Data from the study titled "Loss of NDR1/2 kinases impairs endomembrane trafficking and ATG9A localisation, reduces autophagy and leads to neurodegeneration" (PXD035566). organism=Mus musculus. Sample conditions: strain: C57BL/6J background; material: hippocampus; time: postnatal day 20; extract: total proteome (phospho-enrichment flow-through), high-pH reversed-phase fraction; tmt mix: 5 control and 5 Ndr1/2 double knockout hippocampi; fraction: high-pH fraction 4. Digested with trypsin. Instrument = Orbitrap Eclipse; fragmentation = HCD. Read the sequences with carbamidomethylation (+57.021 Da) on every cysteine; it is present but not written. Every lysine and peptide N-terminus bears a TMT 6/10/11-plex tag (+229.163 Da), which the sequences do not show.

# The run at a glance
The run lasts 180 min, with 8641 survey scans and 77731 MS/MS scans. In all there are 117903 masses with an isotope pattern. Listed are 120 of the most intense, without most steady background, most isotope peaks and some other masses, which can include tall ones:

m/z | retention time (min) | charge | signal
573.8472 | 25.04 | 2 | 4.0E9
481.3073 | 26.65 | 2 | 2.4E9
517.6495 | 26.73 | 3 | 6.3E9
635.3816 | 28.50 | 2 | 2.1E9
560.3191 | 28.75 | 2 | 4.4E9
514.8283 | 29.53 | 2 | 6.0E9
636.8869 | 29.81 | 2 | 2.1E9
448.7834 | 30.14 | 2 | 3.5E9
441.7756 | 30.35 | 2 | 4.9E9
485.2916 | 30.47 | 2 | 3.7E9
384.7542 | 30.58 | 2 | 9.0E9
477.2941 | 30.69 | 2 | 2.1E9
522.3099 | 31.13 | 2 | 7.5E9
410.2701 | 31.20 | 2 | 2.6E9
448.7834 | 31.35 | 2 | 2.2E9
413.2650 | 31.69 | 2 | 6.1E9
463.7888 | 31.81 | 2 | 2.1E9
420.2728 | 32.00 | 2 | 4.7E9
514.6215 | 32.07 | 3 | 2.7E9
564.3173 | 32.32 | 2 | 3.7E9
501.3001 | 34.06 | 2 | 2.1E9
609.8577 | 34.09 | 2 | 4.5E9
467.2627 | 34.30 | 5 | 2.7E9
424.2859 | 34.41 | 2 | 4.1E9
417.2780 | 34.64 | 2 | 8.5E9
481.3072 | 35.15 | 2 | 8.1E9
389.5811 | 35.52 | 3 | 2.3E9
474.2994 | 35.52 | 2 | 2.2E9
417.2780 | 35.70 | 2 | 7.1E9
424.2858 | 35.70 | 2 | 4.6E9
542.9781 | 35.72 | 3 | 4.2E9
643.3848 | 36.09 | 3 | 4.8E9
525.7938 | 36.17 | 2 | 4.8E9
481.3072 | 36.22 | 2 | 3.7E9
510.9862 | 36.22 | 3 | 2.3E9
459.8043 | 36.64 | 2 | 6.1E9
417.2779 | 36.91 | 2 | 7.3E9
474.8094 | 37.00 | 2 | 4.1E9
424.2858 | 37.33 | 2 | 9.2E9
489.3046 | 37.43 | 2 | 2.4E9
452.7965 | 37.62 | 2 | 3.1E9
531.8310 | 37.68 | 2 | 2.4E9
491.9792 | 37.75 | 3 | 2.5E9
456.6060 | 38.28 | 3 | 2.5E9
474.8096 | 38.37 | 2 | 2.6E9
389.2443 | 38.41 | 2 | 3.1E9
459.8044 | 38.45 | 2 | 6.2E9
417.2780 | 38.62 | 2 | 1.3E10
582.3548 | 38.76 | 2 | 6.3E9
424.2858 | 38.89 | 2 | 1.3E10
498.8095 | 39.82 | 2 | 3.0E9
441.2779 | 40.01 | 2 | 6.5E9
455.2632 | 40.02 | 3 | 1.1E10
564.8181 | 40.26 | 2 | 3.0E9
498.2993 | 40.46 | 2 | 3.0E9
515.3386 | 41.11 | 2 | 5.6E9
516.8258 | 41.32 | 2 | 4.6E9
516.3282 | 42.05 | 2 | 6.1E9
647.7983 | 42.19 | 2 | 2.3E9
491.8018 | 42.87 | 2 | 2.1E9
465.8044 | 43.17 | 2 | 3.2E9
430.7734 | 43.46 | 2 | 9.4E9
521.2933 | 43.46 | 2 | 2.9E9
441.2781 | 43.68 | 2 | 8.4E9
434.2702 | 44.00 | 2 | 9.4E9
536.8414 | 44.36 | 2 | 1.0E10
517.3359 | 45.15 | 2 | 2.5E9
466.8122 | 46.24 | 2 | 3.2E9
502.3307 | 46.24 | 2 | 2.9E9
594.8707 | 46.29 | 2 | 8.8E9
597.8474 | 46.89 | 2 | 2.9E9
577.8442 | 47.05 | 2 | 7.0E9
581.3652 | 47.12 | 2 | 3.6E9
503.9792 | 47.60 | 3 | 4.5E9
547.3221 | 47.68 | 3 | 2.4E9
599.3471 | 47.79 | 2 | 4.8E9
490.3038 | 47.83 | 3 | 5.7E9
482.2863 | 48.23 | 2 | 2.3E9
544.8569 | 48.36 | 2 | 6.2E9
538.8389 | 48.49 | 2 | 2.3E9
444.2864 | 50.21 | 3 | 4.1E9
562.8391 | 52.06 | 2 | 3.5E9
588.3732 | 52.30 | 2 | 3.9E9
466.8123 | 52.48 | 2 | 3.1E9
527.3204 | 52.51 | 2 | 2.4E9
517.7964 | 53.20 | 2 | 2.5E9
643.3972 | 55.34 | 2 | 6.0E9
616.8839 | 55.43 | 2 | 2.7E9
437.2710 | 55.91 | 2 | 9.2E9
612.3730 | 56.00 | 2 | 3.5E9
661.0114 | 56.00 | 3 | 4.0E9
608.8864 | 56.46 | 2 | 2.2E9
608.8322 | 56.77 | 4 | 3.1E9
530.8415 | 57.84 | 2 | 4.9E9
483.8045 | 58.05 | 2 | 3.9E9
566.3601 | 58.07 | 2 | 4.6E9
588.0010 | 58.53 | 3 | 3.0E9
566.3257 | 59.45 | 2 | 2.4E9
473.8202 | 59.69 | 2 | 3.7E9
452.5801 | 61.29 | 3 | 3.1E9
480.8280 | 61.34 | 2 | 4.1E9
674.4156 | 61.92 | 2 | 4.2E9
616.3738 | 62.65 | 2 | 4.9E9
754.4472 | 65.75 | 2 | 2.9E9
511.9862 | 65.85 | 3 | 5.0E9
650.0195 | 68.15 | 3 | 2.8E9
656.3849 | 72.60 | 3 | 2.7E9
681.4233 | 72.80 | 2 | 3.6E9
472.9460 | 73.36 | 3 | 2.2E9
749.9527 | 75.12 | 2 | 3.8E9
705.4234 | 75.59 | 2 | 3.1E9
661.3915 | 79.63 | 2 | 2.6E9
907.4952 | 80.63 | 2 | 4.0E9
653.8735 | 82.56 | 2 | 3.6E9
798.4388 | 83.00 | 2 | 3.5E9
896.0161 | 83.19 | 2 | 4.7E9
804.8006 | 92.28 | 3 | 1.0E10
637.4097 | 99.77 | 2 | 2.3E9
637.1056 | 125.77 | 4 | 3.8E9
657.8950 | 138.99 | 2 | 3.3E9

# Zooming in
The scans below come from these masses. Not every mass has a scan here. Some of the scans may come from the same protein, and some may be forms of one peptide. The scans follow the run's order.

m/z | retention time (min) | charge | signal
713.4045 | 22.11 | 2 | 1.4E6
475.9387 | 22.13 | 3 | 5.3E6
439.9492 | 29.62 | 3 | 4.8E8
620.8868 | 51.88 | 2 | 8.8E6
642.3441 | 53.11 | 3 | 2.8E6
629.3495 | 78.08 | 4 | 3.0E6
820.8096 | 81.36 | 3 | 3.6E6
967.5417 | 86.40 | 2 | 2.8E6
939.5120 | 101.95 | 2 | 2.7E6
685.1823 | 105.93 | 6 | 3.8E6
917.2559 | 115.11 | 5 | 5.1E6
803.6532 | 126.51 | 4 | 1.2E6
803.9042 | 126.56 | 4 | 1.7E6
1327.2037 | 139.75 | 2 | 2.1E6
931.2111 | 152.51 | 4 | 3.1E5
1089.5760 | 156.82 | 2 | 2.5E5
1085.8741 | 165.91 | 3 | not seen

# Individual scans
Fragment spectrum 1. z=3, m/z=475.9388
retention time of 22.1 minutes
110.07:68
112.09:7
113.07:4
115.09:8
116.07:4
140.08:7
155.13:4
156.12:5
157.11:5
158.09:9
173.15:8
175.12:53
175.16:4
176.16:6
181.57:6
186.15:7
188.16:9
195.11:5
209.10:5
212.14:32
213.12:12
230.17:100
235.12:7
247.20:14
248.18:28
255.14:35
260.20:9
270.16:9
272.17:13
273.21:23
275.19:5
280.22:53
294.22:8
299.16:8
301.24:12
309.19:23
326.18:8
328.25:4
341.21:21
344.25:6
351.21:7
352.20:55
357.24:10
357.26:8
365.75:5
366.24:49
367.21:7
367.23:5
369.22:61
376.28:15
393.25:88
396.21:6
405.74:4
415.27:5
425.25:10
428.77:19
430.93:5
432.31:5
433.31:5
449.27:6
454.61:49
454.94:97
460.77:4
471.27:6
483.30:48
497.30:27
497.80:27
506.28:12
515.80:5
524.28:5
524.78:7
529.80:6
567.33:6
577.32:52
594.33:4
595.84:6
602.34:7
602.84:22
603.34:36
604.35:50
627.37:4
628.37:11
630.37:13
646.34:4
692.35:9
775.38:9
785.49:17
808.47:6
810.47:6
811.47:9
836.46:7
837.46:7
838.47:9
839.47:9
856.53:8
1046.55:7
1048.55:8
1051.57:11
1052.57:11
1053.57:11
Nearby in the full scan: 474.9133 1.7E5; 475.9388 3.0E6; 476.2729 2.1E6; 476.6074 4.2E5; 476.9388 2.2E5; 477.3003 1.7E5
Proposed peptide: KM(+15.99)DAHPPR
Probability: 99%
Matched peaks:
immonium H	110.07
immonium R-17	112.09
y1-18	157.11
y1-17	158.09
y1	175.12
cleaved tag	230.17
y2-17	255.14
y2	272.17
b1^2	294.22
y3-18	351.21
y3-17	352.20
y3	369.22
b3^2	425.25
parent-64^3	454.61
b4^2	460.77
y4	506.28
y5	577.32
y6	692.35
y7-64	775.38
b3-64	785.49
b4-64	856.53

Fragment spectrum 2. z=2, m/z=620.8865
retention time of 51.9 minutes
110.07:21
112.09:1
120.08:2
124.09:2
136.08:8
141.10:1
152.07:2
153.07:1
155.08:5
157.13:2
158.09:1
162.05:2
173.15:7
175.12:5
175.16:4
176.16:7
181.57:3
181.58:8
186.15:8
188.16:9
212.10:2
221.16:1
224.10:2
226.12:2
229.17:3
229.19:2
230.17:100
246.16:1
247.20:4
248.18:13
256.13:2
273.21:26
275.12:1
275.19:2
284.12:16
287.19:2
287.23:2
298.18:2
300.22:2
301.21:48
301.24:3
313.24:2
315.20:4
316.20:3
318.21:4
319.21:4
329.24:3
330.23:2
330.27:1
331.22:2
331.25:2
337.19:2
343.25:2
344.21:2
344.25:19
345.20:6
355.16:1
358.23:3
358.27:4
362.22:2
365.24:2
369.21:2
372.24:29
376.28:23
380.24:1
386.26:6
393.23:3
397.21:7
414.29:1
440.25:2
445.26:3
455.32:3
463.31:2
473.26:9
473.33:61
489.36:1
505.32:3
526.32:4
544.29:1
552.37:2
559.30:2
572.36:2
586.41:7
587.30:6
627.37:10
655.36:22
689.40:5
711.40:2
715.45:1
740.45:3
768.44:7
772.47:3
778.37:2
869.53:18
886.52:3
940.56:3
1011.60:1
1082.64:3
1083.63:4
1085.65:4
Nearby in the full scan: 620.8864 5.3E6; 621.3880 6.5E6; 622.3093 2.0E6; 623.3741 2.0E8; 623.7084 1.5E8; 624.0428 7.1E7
Proposed peptide: AAPGELPK
Probability: 99%
Matched peaks:
PG internal	155.08
APG internal	226.12
cleaved tag	230.17
a1	273.21
PGE internal	284.12
b1	301.21
a2	344.25
APGE internal	355.16
y4^2	358.23
y1-18	358.27
b2	372.24
y1	376.28
PGEL internal	397.21
y2-18	455.32
y2	473.33
b4	526.32
y3	586.41
a5	627.37
b5	655.36
y4	715.45
a6	740.45
b6	768.44
y5	772.47
y6	869.53
y7	940.56

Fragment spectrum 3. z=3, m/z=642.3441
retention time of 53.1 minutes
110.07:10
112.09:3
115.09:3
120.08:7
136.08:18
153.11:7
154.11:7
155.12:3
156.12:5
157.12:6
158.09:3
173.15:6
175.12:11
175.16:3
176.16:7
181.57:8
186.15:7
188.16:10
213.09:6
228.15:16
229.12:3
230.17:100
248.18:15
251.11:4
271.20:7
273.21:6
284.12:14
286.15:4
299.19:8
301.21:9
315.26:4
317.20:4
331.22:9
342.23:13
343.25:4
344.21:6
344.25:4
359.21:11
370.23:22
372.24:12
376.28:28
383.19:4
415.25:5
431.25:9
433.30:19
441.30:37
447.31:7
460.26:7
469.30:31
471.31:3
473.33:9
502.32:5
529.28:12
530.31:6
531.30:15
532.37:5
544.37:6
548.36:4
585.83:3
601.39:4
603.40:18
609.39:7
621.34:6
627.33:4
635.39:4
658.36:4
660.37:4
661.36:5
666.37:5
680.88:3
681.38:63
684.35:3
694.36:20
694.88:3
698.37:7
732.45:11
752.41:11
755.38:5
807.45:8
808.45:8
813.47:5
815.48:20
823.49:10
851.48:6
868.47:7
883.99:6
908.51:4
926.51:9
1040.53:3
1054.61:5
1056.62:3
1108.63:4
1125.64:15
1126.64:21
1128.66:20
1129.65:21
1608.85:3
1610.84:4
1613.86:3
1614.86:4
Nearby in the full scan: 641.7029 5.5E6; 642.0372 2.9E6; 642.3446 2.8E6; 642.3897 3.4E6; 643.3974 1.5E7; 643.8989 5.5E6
Proposed peptide: SNVQRQDIAFAYQR
Probability: 90%
Matched peaks:
immonium R-17	112.09
immonium F	120.08
immonium Y	136.08
y1-17	158.09
y1	175.12
cleaved tag	230.17
y2-17	286.15
b1	317.20
b2	431.25
a3	502.32
b7^2	529.28
b3	530.31
b8^2	585.83
b9^2	621.34
y5	684.35
b10^2	694.88
y11^2	698.37
y6	755.38
y7	868.47
b7-17	1040.53
Further peaks fit a co-eluting peptide: ETAYIVERPSTAK, charge 3, m/z 641.70; its peaks: y1 376.28, y2 447.31, b2 460.26, b3 531.30, y3 548.36, y4 635.39, b4 694.36, y5 732.45, b5 807.45

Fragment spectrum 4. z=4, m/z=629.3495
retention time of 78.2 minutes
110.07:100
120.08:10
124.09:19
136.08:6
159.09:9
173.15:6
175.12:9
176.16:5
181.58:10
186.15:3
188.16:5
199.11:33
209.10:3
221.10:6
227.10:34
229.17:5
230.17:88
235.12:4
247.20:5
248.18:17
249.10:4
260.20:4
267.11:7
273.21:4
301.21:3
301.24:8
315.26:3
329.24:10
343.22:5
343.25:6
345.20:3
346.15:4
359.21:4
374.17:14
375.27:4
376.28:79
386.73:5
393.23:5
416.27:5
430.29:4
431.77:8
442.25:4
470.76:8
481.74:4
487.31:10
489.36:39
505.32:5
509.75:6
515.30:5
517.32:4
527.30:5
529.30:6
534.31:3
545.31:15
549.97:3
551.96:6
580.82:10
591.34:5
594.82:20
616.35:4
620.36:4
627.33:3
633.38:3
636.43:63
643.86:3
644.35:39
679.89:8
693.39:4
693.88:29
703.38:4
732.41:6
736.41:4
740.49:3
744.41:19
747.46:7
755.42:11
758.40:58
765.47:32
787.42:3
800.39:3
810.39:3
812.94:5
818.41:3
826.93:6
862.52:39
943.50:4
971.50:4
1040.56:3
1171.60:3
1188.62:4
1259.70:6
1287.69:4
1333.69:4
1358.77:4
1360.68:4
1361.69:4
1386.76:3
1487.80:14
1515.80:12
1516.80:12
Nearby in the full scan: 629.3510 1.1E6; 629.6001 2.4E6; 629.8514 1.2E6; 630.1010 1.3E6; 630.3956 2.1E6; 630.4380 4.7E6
Proposed peptide: VSEARPSTMVVEHPEFLK
Probability: 99%
Matched peaks:
immonium H	110.07
immonium F	120.08
PE-28 internal	199.11
PE internal	227.10
cleaved tag	230.17
HP internal	235.12
EH-18 internal	249.10
EH internal	267.11
a1	301.24
b1	329.24
PEF internal	374.17
y1	376.28
b5^2	386.73
b2	416.27
y5^2	431.77
y2	489.36
a3	517.32
b3-18	527.30
b8^2	529.30
b3	545.31
b9^2	594.82
b4	616.35
y3	636.43
b10^2	644.35
b11^2	693.88
y4-18	747.46
b5-17	755.42
b12^2	758.40
y4	765.47
b13^2	826.93
y5	862.52
b8-17	1040.56
b9-17	1171.60
b9	1188.62
a10	1259.70
b10	1287.69
a11	1358.77
b11	1386.76
a12	1487.80
b12	1515.80
b12+i	1516.80

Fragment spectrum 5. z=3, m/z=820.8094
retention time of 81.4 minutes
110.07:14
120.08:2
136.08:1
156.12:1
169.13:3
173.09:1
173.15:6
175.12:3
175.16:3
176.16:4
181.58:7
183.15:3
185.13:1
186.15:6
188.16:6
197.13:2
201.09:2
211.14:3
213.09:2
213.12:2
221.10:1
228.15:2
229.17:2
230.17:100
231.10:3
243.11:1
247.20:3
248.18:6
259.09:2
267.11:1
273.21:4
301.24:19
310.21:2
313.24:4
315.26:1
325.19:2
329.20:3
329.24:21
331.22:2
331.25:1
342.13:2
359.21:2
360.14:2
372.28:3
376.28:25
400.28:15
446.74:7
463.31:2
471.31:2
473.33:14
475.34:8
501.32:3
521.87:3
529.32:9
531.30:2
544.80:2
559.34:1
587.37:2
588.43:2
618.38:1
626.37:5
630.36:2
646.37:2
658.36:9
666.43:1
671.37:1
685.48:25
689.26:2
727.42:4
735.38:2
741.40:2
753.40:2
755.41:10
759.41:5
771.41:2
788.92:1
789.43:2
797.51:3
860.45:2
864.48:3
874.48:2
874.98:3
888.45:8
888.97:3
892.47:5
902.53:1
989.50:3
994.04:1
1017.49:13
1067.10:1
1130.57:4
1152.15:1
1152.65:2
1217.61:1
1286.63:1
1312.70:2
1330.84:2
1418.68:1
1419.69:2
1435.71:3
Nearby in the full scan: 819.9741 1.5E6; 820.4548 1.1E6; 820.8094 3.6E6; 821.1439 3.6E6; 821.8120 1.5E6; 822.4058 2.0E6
Proposed peptide: VAEETEEISSNKPLVK
Probability: 99%
Matched peaks:
cleaved tag	230.17
a1	301.24
PLV internal	310.21
b1	329.24
EET-18 internal	342.13
EET internal	360.14
a2	372.28
y1	376.28
b2	400.28
y2	475.34
a3	501.32
y5^2	521.87
b3	529.32
SNK internal	559.34
y3	588.43
a4	630.36
SSNK internal	646.37
b4	658.36
y4	685.48
b5-18	741.40
b5	759.41
a6	860.45
b6	888.45
a7	989.50
b7	1017.49
b8	1130.57
b9	1217.61
b10-18	1286.63
y8	1330.84
b11	1418.68
b11+i	1419.69

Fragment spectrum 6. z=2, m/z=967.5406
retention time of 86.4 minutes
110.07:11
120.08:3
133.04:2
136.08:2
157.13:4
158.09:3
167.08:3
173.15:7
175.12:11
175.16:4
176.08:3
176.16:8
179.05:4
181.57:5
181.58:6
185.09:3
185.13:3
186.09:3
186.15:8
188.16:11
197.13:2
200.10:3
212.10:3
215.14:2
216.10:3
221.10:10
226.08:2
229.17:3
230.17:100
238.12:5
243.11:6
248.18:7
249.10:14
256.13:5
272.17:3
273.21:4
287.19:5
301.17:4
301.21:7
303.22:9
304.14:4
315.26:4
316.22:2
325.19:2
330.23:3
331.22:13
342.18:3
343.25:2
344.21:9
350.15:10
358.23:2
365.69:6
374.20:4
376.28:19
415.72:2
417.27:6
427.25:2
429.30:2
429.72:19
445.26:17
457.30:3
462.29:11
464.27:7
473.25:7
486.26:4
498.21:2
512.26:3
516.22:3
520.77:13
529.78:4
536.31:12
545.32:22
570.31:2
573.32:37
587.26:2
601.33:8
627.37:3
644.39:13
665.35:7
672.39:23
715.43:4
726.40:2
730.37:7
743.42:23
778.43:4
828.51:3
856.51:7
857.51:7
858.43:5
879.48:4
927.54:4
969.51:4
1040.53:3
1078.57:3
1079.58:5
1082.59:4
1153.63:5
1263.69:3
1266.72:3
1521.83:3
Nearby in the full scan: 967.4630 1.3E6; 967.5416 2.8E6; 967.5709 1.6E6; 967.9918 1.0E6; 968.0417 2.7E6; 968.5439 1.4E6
Proposed peptide: TNQVAIAQTLECK
Probability: 99%
Matched peaks:
immonium C(cam)	133.04
cleaved tag	230.17
a1	303.22
b1	331.22
NQV internal	342.18
y1	376.28
a2	417.27
b2-18	427.25
b2	445.26
y2	536.31
a3	545.32
b3	573.32
a4	644.39
y3	665.35
b4	672.39
a5	715.43
b5-17	726.40
b5	743.42
y4	778.43
a6	828.51
b6	856.51
b6+i	857.51
y5	879.48
b7	927.54
y7	1078.57

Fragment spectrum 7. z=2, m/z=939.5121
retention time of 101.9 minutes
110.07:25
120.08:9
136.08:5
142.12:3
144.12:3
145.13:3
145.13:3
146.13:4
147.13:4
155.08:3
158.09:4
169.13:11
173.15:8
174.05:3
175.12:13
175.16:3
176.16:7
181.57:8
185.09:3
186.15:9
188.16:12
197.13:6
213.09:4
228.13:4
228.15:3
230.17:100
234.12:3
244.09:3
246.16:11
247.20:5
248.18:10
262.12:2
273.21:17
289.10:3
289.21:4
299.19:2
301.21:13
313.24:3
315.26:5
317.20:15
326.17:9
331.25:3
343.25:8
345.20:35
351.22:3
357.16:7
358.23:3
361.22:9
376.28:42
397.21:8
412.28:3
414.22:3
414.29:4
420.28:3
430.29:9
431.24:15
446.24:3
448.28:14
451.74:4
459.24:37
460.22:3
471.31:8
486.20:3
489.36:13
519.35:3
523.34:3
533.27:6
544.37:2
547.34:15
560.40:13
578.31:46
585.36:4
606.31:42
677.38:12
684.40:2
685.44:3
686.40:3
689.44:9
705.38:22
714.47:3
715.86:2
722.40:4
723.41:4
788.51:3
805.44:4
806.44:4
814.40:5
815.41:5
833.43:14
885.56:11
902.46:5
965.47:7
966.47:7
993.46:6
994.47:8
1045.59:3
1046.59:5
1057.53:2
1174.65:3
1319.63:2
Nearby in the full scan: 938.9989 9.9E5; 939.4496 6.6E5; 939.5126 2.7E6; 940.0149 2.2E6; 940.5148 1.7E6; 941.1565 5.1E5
Proposed peptide: DNFVQCPVEALK
Probability: 99%
Matched peaks:
immonium F	120.08
cleaved tag	230.17
a1	317.20
PVE internal	326.17
b1	345.20
CPV internal	357.16
y1	376.28
PVEA internal	397.21
a2	431.24
b2	459.24
CPVE internal	486.20
y2	489.36
y3	560.40
a3	578.31
b3	606.31
a4	677.38
y4	689.44
b4	705.38
y5	788.51
a5	805.44
b5	833.43
y6	885.56
a6	965.47
a6+i	966.47
b6	993.46
y7	1045.59

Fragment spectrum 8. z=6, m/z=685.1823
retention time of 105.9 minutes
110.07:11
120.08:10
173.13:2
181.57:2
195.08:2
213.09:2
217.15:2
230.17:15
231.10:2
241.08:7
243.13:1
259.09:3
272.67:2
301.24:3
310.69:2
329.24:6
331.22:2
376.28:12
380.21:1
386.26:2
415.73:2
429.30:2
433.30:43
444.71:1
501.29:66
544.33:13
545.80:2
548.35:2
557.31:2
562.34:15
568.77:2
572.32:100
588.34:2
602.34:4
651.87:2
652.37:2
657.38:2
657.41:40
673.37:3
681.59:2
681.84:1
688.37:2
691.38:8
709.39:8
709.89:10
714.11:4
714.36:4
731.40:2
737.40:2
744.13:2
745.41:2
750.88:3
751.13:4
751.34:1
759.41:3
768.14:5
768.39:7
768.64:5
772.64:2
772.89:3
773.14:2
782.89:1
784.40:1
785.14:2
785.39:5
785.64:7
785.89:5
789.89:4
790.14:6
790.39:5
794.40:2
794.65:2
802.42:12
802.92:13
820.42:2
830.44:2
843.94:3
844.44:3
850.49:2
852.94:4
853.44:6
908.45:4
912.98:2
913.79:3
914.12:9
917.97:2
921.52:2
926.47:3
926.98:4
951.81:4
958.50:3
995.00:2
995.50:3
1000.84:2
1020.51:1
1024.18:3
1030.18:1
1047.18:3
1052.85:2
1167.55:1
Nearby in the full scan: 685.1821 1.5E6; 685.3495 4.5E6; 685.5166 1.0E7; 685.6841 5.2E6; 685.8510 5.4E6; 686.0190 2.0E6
Proposed peptide: SFRQPGTSLVDADTFHHQVRDDIFSSLEEEGK
Probability: 99%
Matched peaks:
immonium H	110.07
immonium F	120.08
y2^2	217.15
cleaved tag	230.17
y3-18^2	272.67
b3^2	310.69
y1	376.28
y2	433.30
y3-18	544.33
b8^2	545.80
y3	562.34
b9^2	602.34
b10^2	651.87
b10^2+i	652.37
y4-18	673.37
y4	691.38
b11^2	709.39
b11^2+i	709.89
b4-17	731.40
y12-18^2	790.39
b13^2	802.42
b13^2+i	802.92
y5	820.42
b14-18^2	843.94
b14-18^2+i	844.44
b14^2	852.94
b14^2+i	853.44
b22^3	913.79
b15^2	926.47
y14^2	926.98
b16^2	995.00
b16^2+i	995.50

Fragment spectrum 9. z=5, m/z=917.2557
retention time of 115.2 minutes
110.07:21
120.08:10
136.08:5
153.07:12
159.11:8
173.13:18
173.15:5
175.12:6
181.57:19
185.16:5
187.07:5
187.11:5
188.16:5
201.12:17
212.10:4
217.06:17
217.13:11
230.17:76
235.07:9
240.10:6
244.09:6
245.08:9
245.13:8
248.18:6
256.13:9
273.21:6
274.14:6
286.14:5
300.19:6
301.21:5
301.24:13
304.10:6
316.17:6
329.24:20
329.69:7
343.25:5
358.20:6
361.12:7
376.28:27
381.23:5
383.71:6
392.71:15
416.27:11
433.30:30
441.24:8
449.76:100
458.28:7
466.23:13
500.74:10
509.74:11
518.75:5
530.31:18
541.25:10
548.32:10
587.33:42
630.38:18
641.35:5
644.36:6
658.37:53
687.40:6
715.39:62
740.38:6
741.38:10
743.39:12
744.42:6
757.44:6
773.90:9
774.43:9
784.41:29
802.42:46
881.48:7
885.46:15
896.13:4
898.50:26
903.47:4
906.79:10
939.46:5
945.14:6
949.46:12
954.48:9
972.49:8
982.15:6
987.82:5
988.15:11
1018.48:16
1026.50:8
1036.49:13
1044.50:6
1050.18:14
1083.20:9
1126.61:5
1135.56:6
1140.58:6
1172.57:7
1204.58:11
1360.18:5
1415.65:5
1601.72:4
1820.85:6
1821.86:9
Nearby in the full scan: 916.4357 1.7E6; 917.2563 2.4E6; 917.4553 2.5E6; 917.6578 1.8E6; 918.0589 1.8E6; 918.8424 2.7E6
Proposed peptide: VSNGAGSM(+15.99)SVSLVADENPFAQGALRSEDCFILDHGRDGK isolated at M+1
Probability: 98%
Matched peaks:
immonium H	110.07
immonium F	120.08
SV-28 internal	159.11
SL-28 internal	173.13
AD internal	187.07
SV internal	187.11
SL internal	201.12
NP internal	212.10
SM(+15.99)-18 internal	217.06
PF-28 internal	217.13
cleaved tag	230.17
SM(+15.99) internal	235.07
EN internal	244.09
DE internal	245.08
PF internal	245.13
SVS-18 internal	256.13
SVS internal	274.14
VAD internal	286.14
VSL internal	300.19
a1	301.24
PFA internal	316.17
b1	329.24
y1	376.28
y5^2	381.23
b2	416.27
y2	433.30
y6-17^2	441.24
y6^2	449.76
b3	530.31
y3	548.32
b4	587.33
a5	630.38
b5-17	641.35
b5	658.37
y4-17	687.40
b6	715.39
y5-17	744.42
y11^2	773.90
a7	774.43
b7-18	784.41
b7	802.42
y6-17	881.48
b8-64	885.46
y6	898.50
y22^3	906.79
y14^2	939.46
b8	949.46
b9-64	972.49
y24^3	987.82
y24^3+i	988.15
b9-18	1018.48
b9	1036.49
y8	1126.61
b10	1135.56
b11-18	1204.58

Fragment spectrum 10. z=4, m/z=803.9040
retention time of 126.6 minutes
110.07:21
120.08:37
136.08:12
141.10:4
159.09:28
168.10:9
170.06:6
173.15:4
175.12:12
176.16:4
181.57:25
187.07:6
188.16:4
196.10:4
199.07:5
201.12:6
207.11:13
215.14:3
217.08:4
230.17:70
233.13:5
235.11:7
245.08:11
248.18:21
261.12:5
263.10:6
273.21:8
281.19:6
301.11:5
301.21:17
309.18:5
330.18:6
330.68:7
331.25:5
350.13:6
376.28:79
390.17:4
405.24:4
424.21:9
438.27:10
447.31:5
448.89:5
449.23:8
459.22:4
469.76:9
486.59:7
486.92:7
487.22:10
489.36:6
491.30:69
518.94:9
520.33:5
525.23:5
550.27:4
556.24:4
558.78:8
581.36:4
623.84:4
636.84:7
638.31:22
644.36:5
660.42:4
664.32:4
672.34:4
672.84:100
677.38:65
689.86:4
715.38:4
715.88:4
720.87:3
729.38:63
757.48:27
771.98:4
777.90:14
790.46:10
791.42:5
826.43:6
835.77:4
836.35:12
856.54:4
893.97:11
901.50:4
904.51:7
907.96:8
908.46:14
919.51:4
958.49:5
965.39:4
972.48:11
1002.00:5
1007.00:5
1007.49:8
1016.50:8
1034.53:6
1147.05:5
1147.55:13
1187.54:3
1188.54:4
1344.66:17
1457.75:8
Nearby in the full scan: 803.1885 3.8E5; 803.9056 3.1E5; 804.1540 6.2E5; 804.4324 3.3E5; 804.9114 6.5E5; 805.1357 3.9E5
Proposed peptide: AHTCFNRLDLPPYESFDELWDK isolated at M+1
Probability: 99%
Matched peaks:
immonium H	110.07
immonium F	120.08
immonium Y	136.08
immonium W	159.09
ES-18 internal	199.07
SF-28 internal	207.11
ES internal	217.08
cleaved tag	230.17
PY-28 internal	233.13
SF internal	235.11
DE internal	245.08
PY internal	261.12
FD internal	263.10
a1	273.21
b1	301.21
y3-17^2	330.68
SFD internal	350.13
y1	376.28
PYE internal	390.17
b2	438.27
b9^3	448.89
b9^3+i	449.23
b10^3	486.59
b10^3+i	486.92
PPYE internal	487.22
y2	491.30
b11^3	518.94
b7-17^2	550.27
b7^2	558.78
b9-17^2	664.32
b9^2	672.84
y3	677.38
b10^2	729.38
b11^2	777.90
y4	790.46
b12^2	826.43
y5-18	901.50
b13^2	907.96
b13^2+i	908.46
y5	919.51
b14^2	972.48
b15-18^2	1007.00
b15-17^2	1007.49
y6	1034.53
b17^2	1147.05
b17^2+i	1147.55
b9	1344.66
b10	1457.75

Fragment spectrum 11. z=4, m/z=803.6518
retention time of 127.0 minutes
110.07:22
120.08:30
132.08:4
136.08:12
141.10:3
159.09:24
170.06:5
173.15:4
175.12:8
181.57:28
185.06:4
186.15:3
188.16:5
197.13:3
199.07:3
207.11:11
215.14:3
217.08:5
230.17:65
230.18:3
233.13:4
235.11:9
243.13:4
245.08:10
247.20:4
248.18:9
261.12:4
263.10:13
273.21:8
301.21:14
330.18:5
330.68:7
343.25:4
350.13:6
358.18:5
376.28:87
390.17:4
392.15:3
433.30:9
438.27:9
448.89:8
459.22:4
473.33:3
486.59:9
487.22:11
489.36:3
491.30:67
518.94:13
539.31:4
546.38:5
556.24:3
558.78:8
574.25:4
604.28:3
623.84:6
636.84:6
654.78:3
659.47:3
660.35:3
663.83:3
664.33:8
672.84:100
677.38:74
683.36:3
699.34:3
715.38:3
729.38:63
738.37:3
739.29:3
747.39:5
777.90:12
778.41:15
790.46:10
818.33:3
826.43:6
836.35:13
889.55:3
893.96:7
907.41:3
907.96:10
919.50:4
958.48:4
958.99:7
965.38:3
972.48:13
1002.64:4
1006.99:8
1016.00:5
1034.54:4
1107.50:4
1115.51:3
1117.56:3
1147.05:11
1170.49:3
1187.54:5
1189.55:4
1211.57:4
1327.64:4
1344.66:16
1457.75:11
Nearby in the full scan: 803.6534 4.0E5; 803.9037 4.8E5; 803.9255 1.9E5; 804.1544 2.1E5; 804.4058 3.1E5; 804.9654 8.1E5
Proposed peptide: AHTCFNRLDLPPYESFDELWDK
Probability: 99%
Matched peaks:
immonium H	110.07
immonium F	120.08
immonium Y	136.08
immonium W	159.09
ES-18 internal	199.07
SF-28 internal	207.11
EL-28 internal	215.14
ES internal	217.08
cleaved tag	230.17
PY-28 internal	233.13
SF internal	235.11
EL internal	243.13
DE internal	245.08
PY internal	261.12
FD internal	263.10
a1	273.21
b1	301.21
y3-17^2	330.68
SFD internal	350.13
PPY internal	358.18
y1	376.28
PYE internal	390.17
FDE internal	392.15
b2	438.27
b9^3	448.89
b10^3	486.59
PPYE internal	487.22
y2	491.30
b11^3	518.94
b3	539.31
b7^2	558.78
PPYES internal	574.25
y3-17	660.35
b9-18^2	663.83
b9-17^2	664.33
b9^2	672.84
y3	677.38
b4	699.34
b10^2	729.38
PYESFD internal	739.29
b11^2	777.90
b11^2+i	778.41
y4	790.46
b12^2	826.43
b13^2	907.96
y5	919.50
b14^2	972.48
b15-18^2	1006.99
b15^2	1016.00
y6	1034.54
y16-18^2	1117.56
b17^2	1147.05
b18^2	1211.57
b9-17	1327.64
b9	1344.66
b10	1457.75

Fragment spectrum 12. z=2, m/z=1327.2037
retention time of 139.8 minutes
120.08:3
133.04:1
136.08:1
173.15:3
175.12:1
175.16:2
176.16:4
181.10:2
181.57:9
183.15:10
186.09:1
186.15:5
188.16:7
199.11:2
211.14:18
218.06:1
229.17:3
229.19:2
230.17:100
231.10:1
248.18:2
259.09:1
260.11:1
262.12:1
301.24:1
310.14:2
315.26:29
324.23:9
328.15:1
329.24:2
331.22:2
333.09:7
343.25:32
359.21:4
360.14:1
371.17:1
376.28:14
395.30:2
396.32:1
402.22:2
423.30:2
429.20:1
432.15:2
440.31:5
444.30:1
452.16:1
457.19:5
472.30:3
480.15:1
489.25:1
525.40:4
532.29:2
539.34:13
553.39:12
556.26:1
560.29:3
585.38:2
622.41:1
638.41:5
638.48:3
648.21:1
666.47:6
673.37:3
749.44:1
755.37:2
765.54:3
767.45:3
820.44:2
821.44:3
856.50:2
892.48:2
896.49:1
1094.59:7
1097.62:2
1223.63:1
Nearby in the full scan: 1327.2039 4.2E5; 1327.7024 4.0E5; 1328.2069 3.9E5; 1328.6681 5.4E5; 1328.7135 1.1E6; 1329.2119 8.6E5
Proposed peptide: IPLIVCGDFNAEPTEEVYK isolated at M+1
Probability: 99%
Matched peaks:
immonium F	120.08
immonium C(cam)	133.04
immonium Y	136.08
cleaved tag	230.17
EPT-18 internal	310.14
a1	315.26
PLI internal	324.23
EPT internal	328.15
CGD internal	333.09
b1	343.25
TEE internal	360.14
y1	376.28
PLIV internal	423.30
VCGD internal	432.15
b2	440.31
EPTE internal	457.19
CGDF internal	480.15
a3	525.40
y2	539.34
b3	553.39
PTEEV internal	556.26
y3	638.41
a4	638.48
b4	666.47
y4-18	749.44
b5	765.54
y4	767.45
y5	896.49
y7	1094.59
b8	1097.62
y8	1223.63

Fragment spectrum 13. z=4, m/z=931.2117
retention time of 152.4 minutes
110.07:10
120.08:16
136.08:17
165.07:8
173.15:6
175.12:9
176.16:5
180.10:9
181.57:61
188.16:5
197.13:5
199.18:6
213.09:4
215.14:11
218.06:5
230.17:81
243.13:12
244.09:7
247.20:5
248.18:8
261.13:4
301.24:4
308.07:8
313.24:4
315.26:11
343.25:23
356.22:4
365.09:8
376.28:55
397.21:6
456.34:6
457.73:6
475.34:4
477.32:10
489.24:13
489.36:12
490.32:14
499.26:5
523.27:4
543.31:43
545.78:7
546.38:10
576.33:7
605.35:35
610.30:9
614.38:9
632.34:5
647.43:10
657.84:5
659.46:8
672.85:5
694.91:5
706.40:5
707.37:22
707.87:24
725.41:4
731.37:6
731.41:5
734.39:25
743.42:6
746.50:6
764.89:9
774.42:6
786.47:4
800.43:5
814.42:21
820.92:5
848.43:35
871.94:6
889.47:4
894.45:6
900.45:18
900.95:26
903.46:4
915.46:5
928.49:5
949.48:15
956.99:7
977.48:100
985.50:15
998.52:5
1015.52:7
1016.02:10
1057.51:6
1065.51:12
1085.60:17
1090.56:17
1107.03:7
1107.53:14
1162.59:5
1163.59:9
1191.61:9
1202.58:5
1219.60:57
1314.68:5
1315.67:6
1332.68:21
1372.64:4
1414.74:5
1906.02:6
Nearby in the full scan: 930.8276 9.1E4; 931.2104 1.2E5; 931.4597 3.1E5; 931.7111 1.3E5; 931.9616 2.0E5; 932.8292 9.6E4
Proposed peptide: IFDENELELLM(+15.99)CGLGDVDVNDWREHTK
Probability: 99%
Matched peaks:
immonium H	110.07
immonium F	120.08
EL-28 internal	215.14
CG internal	218.06
cleaved tag	230.17
EL internal	243.13
EN internal	244.09
LM(+15.99) internal	261.13
M(+15.99)C internal	308.07
a1	315.26
b1	343.25
LEL internal	356.22
M(+15.99)CG internal	365.09
y1	376.28
y2	477.32
b2	490.32
y6^2	543.31
b3	605.35
y3	614.38
y8^2	657.84
a4	706.40
y9^2	707.37
y9^2+i	707.87
y4-18	725.41
b4	734.39
y4	743.42
y10^2	764.89
y11^2	814.42
b5	848.43
y12^2	871.94
y13^2	900.45
y13^2+i	900.95
a6	949.48
y14^2	956.99
b6	977.48
y15^2	985.50
y16^2	1065.51
y6	1085.60
b7	1090.56
a8	1191.61
b8-17	1202.58
b8	1219.60
y8	1314.68
b9-17	1315.67
b9	1332.68

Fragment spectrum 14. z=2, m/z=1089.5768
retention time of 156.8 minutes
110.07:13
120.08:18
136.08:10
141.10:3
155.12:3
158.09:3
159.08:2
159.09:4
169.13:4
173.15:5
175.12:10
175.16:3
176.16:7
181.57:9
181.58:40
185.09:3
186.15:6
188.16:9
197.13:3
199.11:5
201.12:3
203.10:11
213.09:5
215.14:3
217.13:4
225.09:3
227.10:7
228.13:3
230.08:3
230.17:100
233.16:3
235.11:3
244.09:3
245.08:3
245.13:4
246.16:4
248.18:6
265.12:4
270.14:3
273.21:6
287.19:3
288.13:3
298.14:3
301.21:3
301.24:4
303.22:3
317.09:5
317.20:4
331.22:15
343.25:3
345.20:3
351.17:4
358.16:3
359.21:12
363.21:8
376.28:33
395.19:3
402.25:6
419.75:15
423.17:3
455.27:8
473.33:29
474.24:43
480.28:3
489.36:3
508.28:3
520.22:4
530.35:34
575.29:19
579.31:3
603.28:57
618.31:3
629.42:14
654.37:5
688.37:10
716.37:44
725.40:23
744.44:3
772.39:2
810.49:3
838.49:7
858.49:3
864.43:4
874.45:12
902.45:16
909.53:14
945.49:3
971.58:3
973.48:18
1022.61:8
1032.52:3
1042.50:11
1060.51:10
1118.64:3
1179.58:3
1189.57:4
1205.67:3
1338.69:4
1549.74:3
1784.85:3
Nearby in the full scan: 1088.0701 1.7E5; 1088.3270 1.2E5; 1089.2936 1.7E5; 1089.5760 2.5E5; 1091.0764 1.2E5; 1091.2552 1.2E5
Proposed peptide: EDELWASFLNDVGPK
Probability: 99%
Matched peaks:
immonium F	120.08
AS internal	159.08
immonium W	159.09
LN internal	228.13
ND internal	230.08
cleaved tag	230.17
SF internal	235.11
DE internal	245.08
a1	331.22
DEL internal	358.16
b1	359.21
y1	376.28
y2	473.33
b2	474.24
y3	530.35
a3	575.29
b3	603.28
y4	629.42
a4	688.37
b4	716.37
y5	744.44
y6	858.49
a5	874.45
b5	902.45
a6	945.49
y7	971.58
b6	973.48
a7	1032.52
b7-18	1042.50
b7	1060.51
y8	1118.64
b8-18	1189.57
y9	1205.67
b11	1549.74

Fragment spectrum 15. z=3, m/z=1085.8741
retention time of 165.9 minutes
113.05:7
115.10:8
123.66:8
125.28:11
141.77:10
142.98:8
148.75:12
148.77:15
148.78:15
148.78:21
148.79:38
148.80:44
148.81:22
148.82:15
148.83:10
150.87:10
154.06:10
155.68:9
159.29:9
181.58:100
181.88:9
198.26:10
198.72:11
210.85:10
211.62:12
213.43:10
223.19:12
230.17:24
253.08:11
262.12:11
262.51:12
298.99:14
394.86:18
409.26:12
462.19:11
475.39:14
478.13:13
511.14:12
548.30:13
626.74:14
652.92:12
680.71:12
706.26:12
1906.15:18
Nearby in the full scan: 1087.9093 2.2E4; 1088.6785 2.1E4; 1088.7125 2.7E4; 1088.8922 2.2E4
Proposed peptide: not identified

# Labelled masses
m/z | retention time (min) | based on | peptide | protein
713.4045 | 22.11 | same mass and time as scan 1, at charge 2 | KM(+15.99)DAHPPR | Gsn
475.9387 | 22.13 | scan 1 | KM(+15.99)DAHPPR | Gsn
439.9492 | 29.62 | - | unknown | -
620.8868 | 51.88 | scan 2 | AAPGELPK | Kif3c
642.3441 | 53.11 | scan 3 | SNVQRQDIAFAYQR | Anxa2
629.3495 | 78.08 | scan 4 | VSEARPSTMVVEHPEFLK | Gsn
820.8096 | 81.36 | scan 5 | VAEETEEISSNKPLVK | Cfdp1
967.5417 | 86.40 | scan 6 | TNQVAIAQTLECK | Noct
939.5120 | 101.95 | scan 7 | DNFVQCPVEALK | Noct
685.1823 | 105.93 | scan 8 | SFRQPGTSLVDADTFHHQVRDDIFSSLEEEGK | Emd
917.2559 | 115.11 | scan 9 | VSNGAGSM(+15.99)SVSLVADENPFAQGALRSEDCFILDHGRDGK isolated at M+1 | Gsn
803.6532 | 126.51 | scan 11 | AHTCFNRLDLPPYESFDELWDK | Nedd4
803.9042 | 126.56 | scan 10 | AHTCFNRLDLPPYESFDELWDK isolated at M+1 | Nedd4
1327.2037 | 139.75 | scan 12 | IPLIVCGDFNAEPTEEVYK isolated at M+1 | Noct
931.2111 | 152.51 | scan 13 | IFDENELELLM(+15.99)CGLGDVDVNDWREHTK | Nedd4
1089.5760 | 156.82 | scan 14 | EDELWASFLNDVGPK | Cfdp1
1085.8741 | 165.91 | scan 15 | unknown | -

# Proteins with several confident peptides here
- Scans 1, 4 and 9: 3 peptides of Gelsolin (Gsn, P13020). These scans cover residues 42-59, 301-339 and 659-666 of its 780 residues.
- Scans 5 and 14: 2 peptides of Craniofacial development protein 1 (Cfdp1, O88271). These scans cover residues 106-120 and 131-146 of its 295 residues.
- Scans 6, 7 and 12: 3 peptides of Nocturnin (Noct, O35710). These scans cover residues 158-169, 260-272 and 315-333 of its 429 residues.
- Scans 10, 11 and 13: 2 peptides of E3 ubiquitin-protein ligase NEDD4 (Nedd4, P46935). These scans cover residues 754-780 and 851-872 of its 887 residues.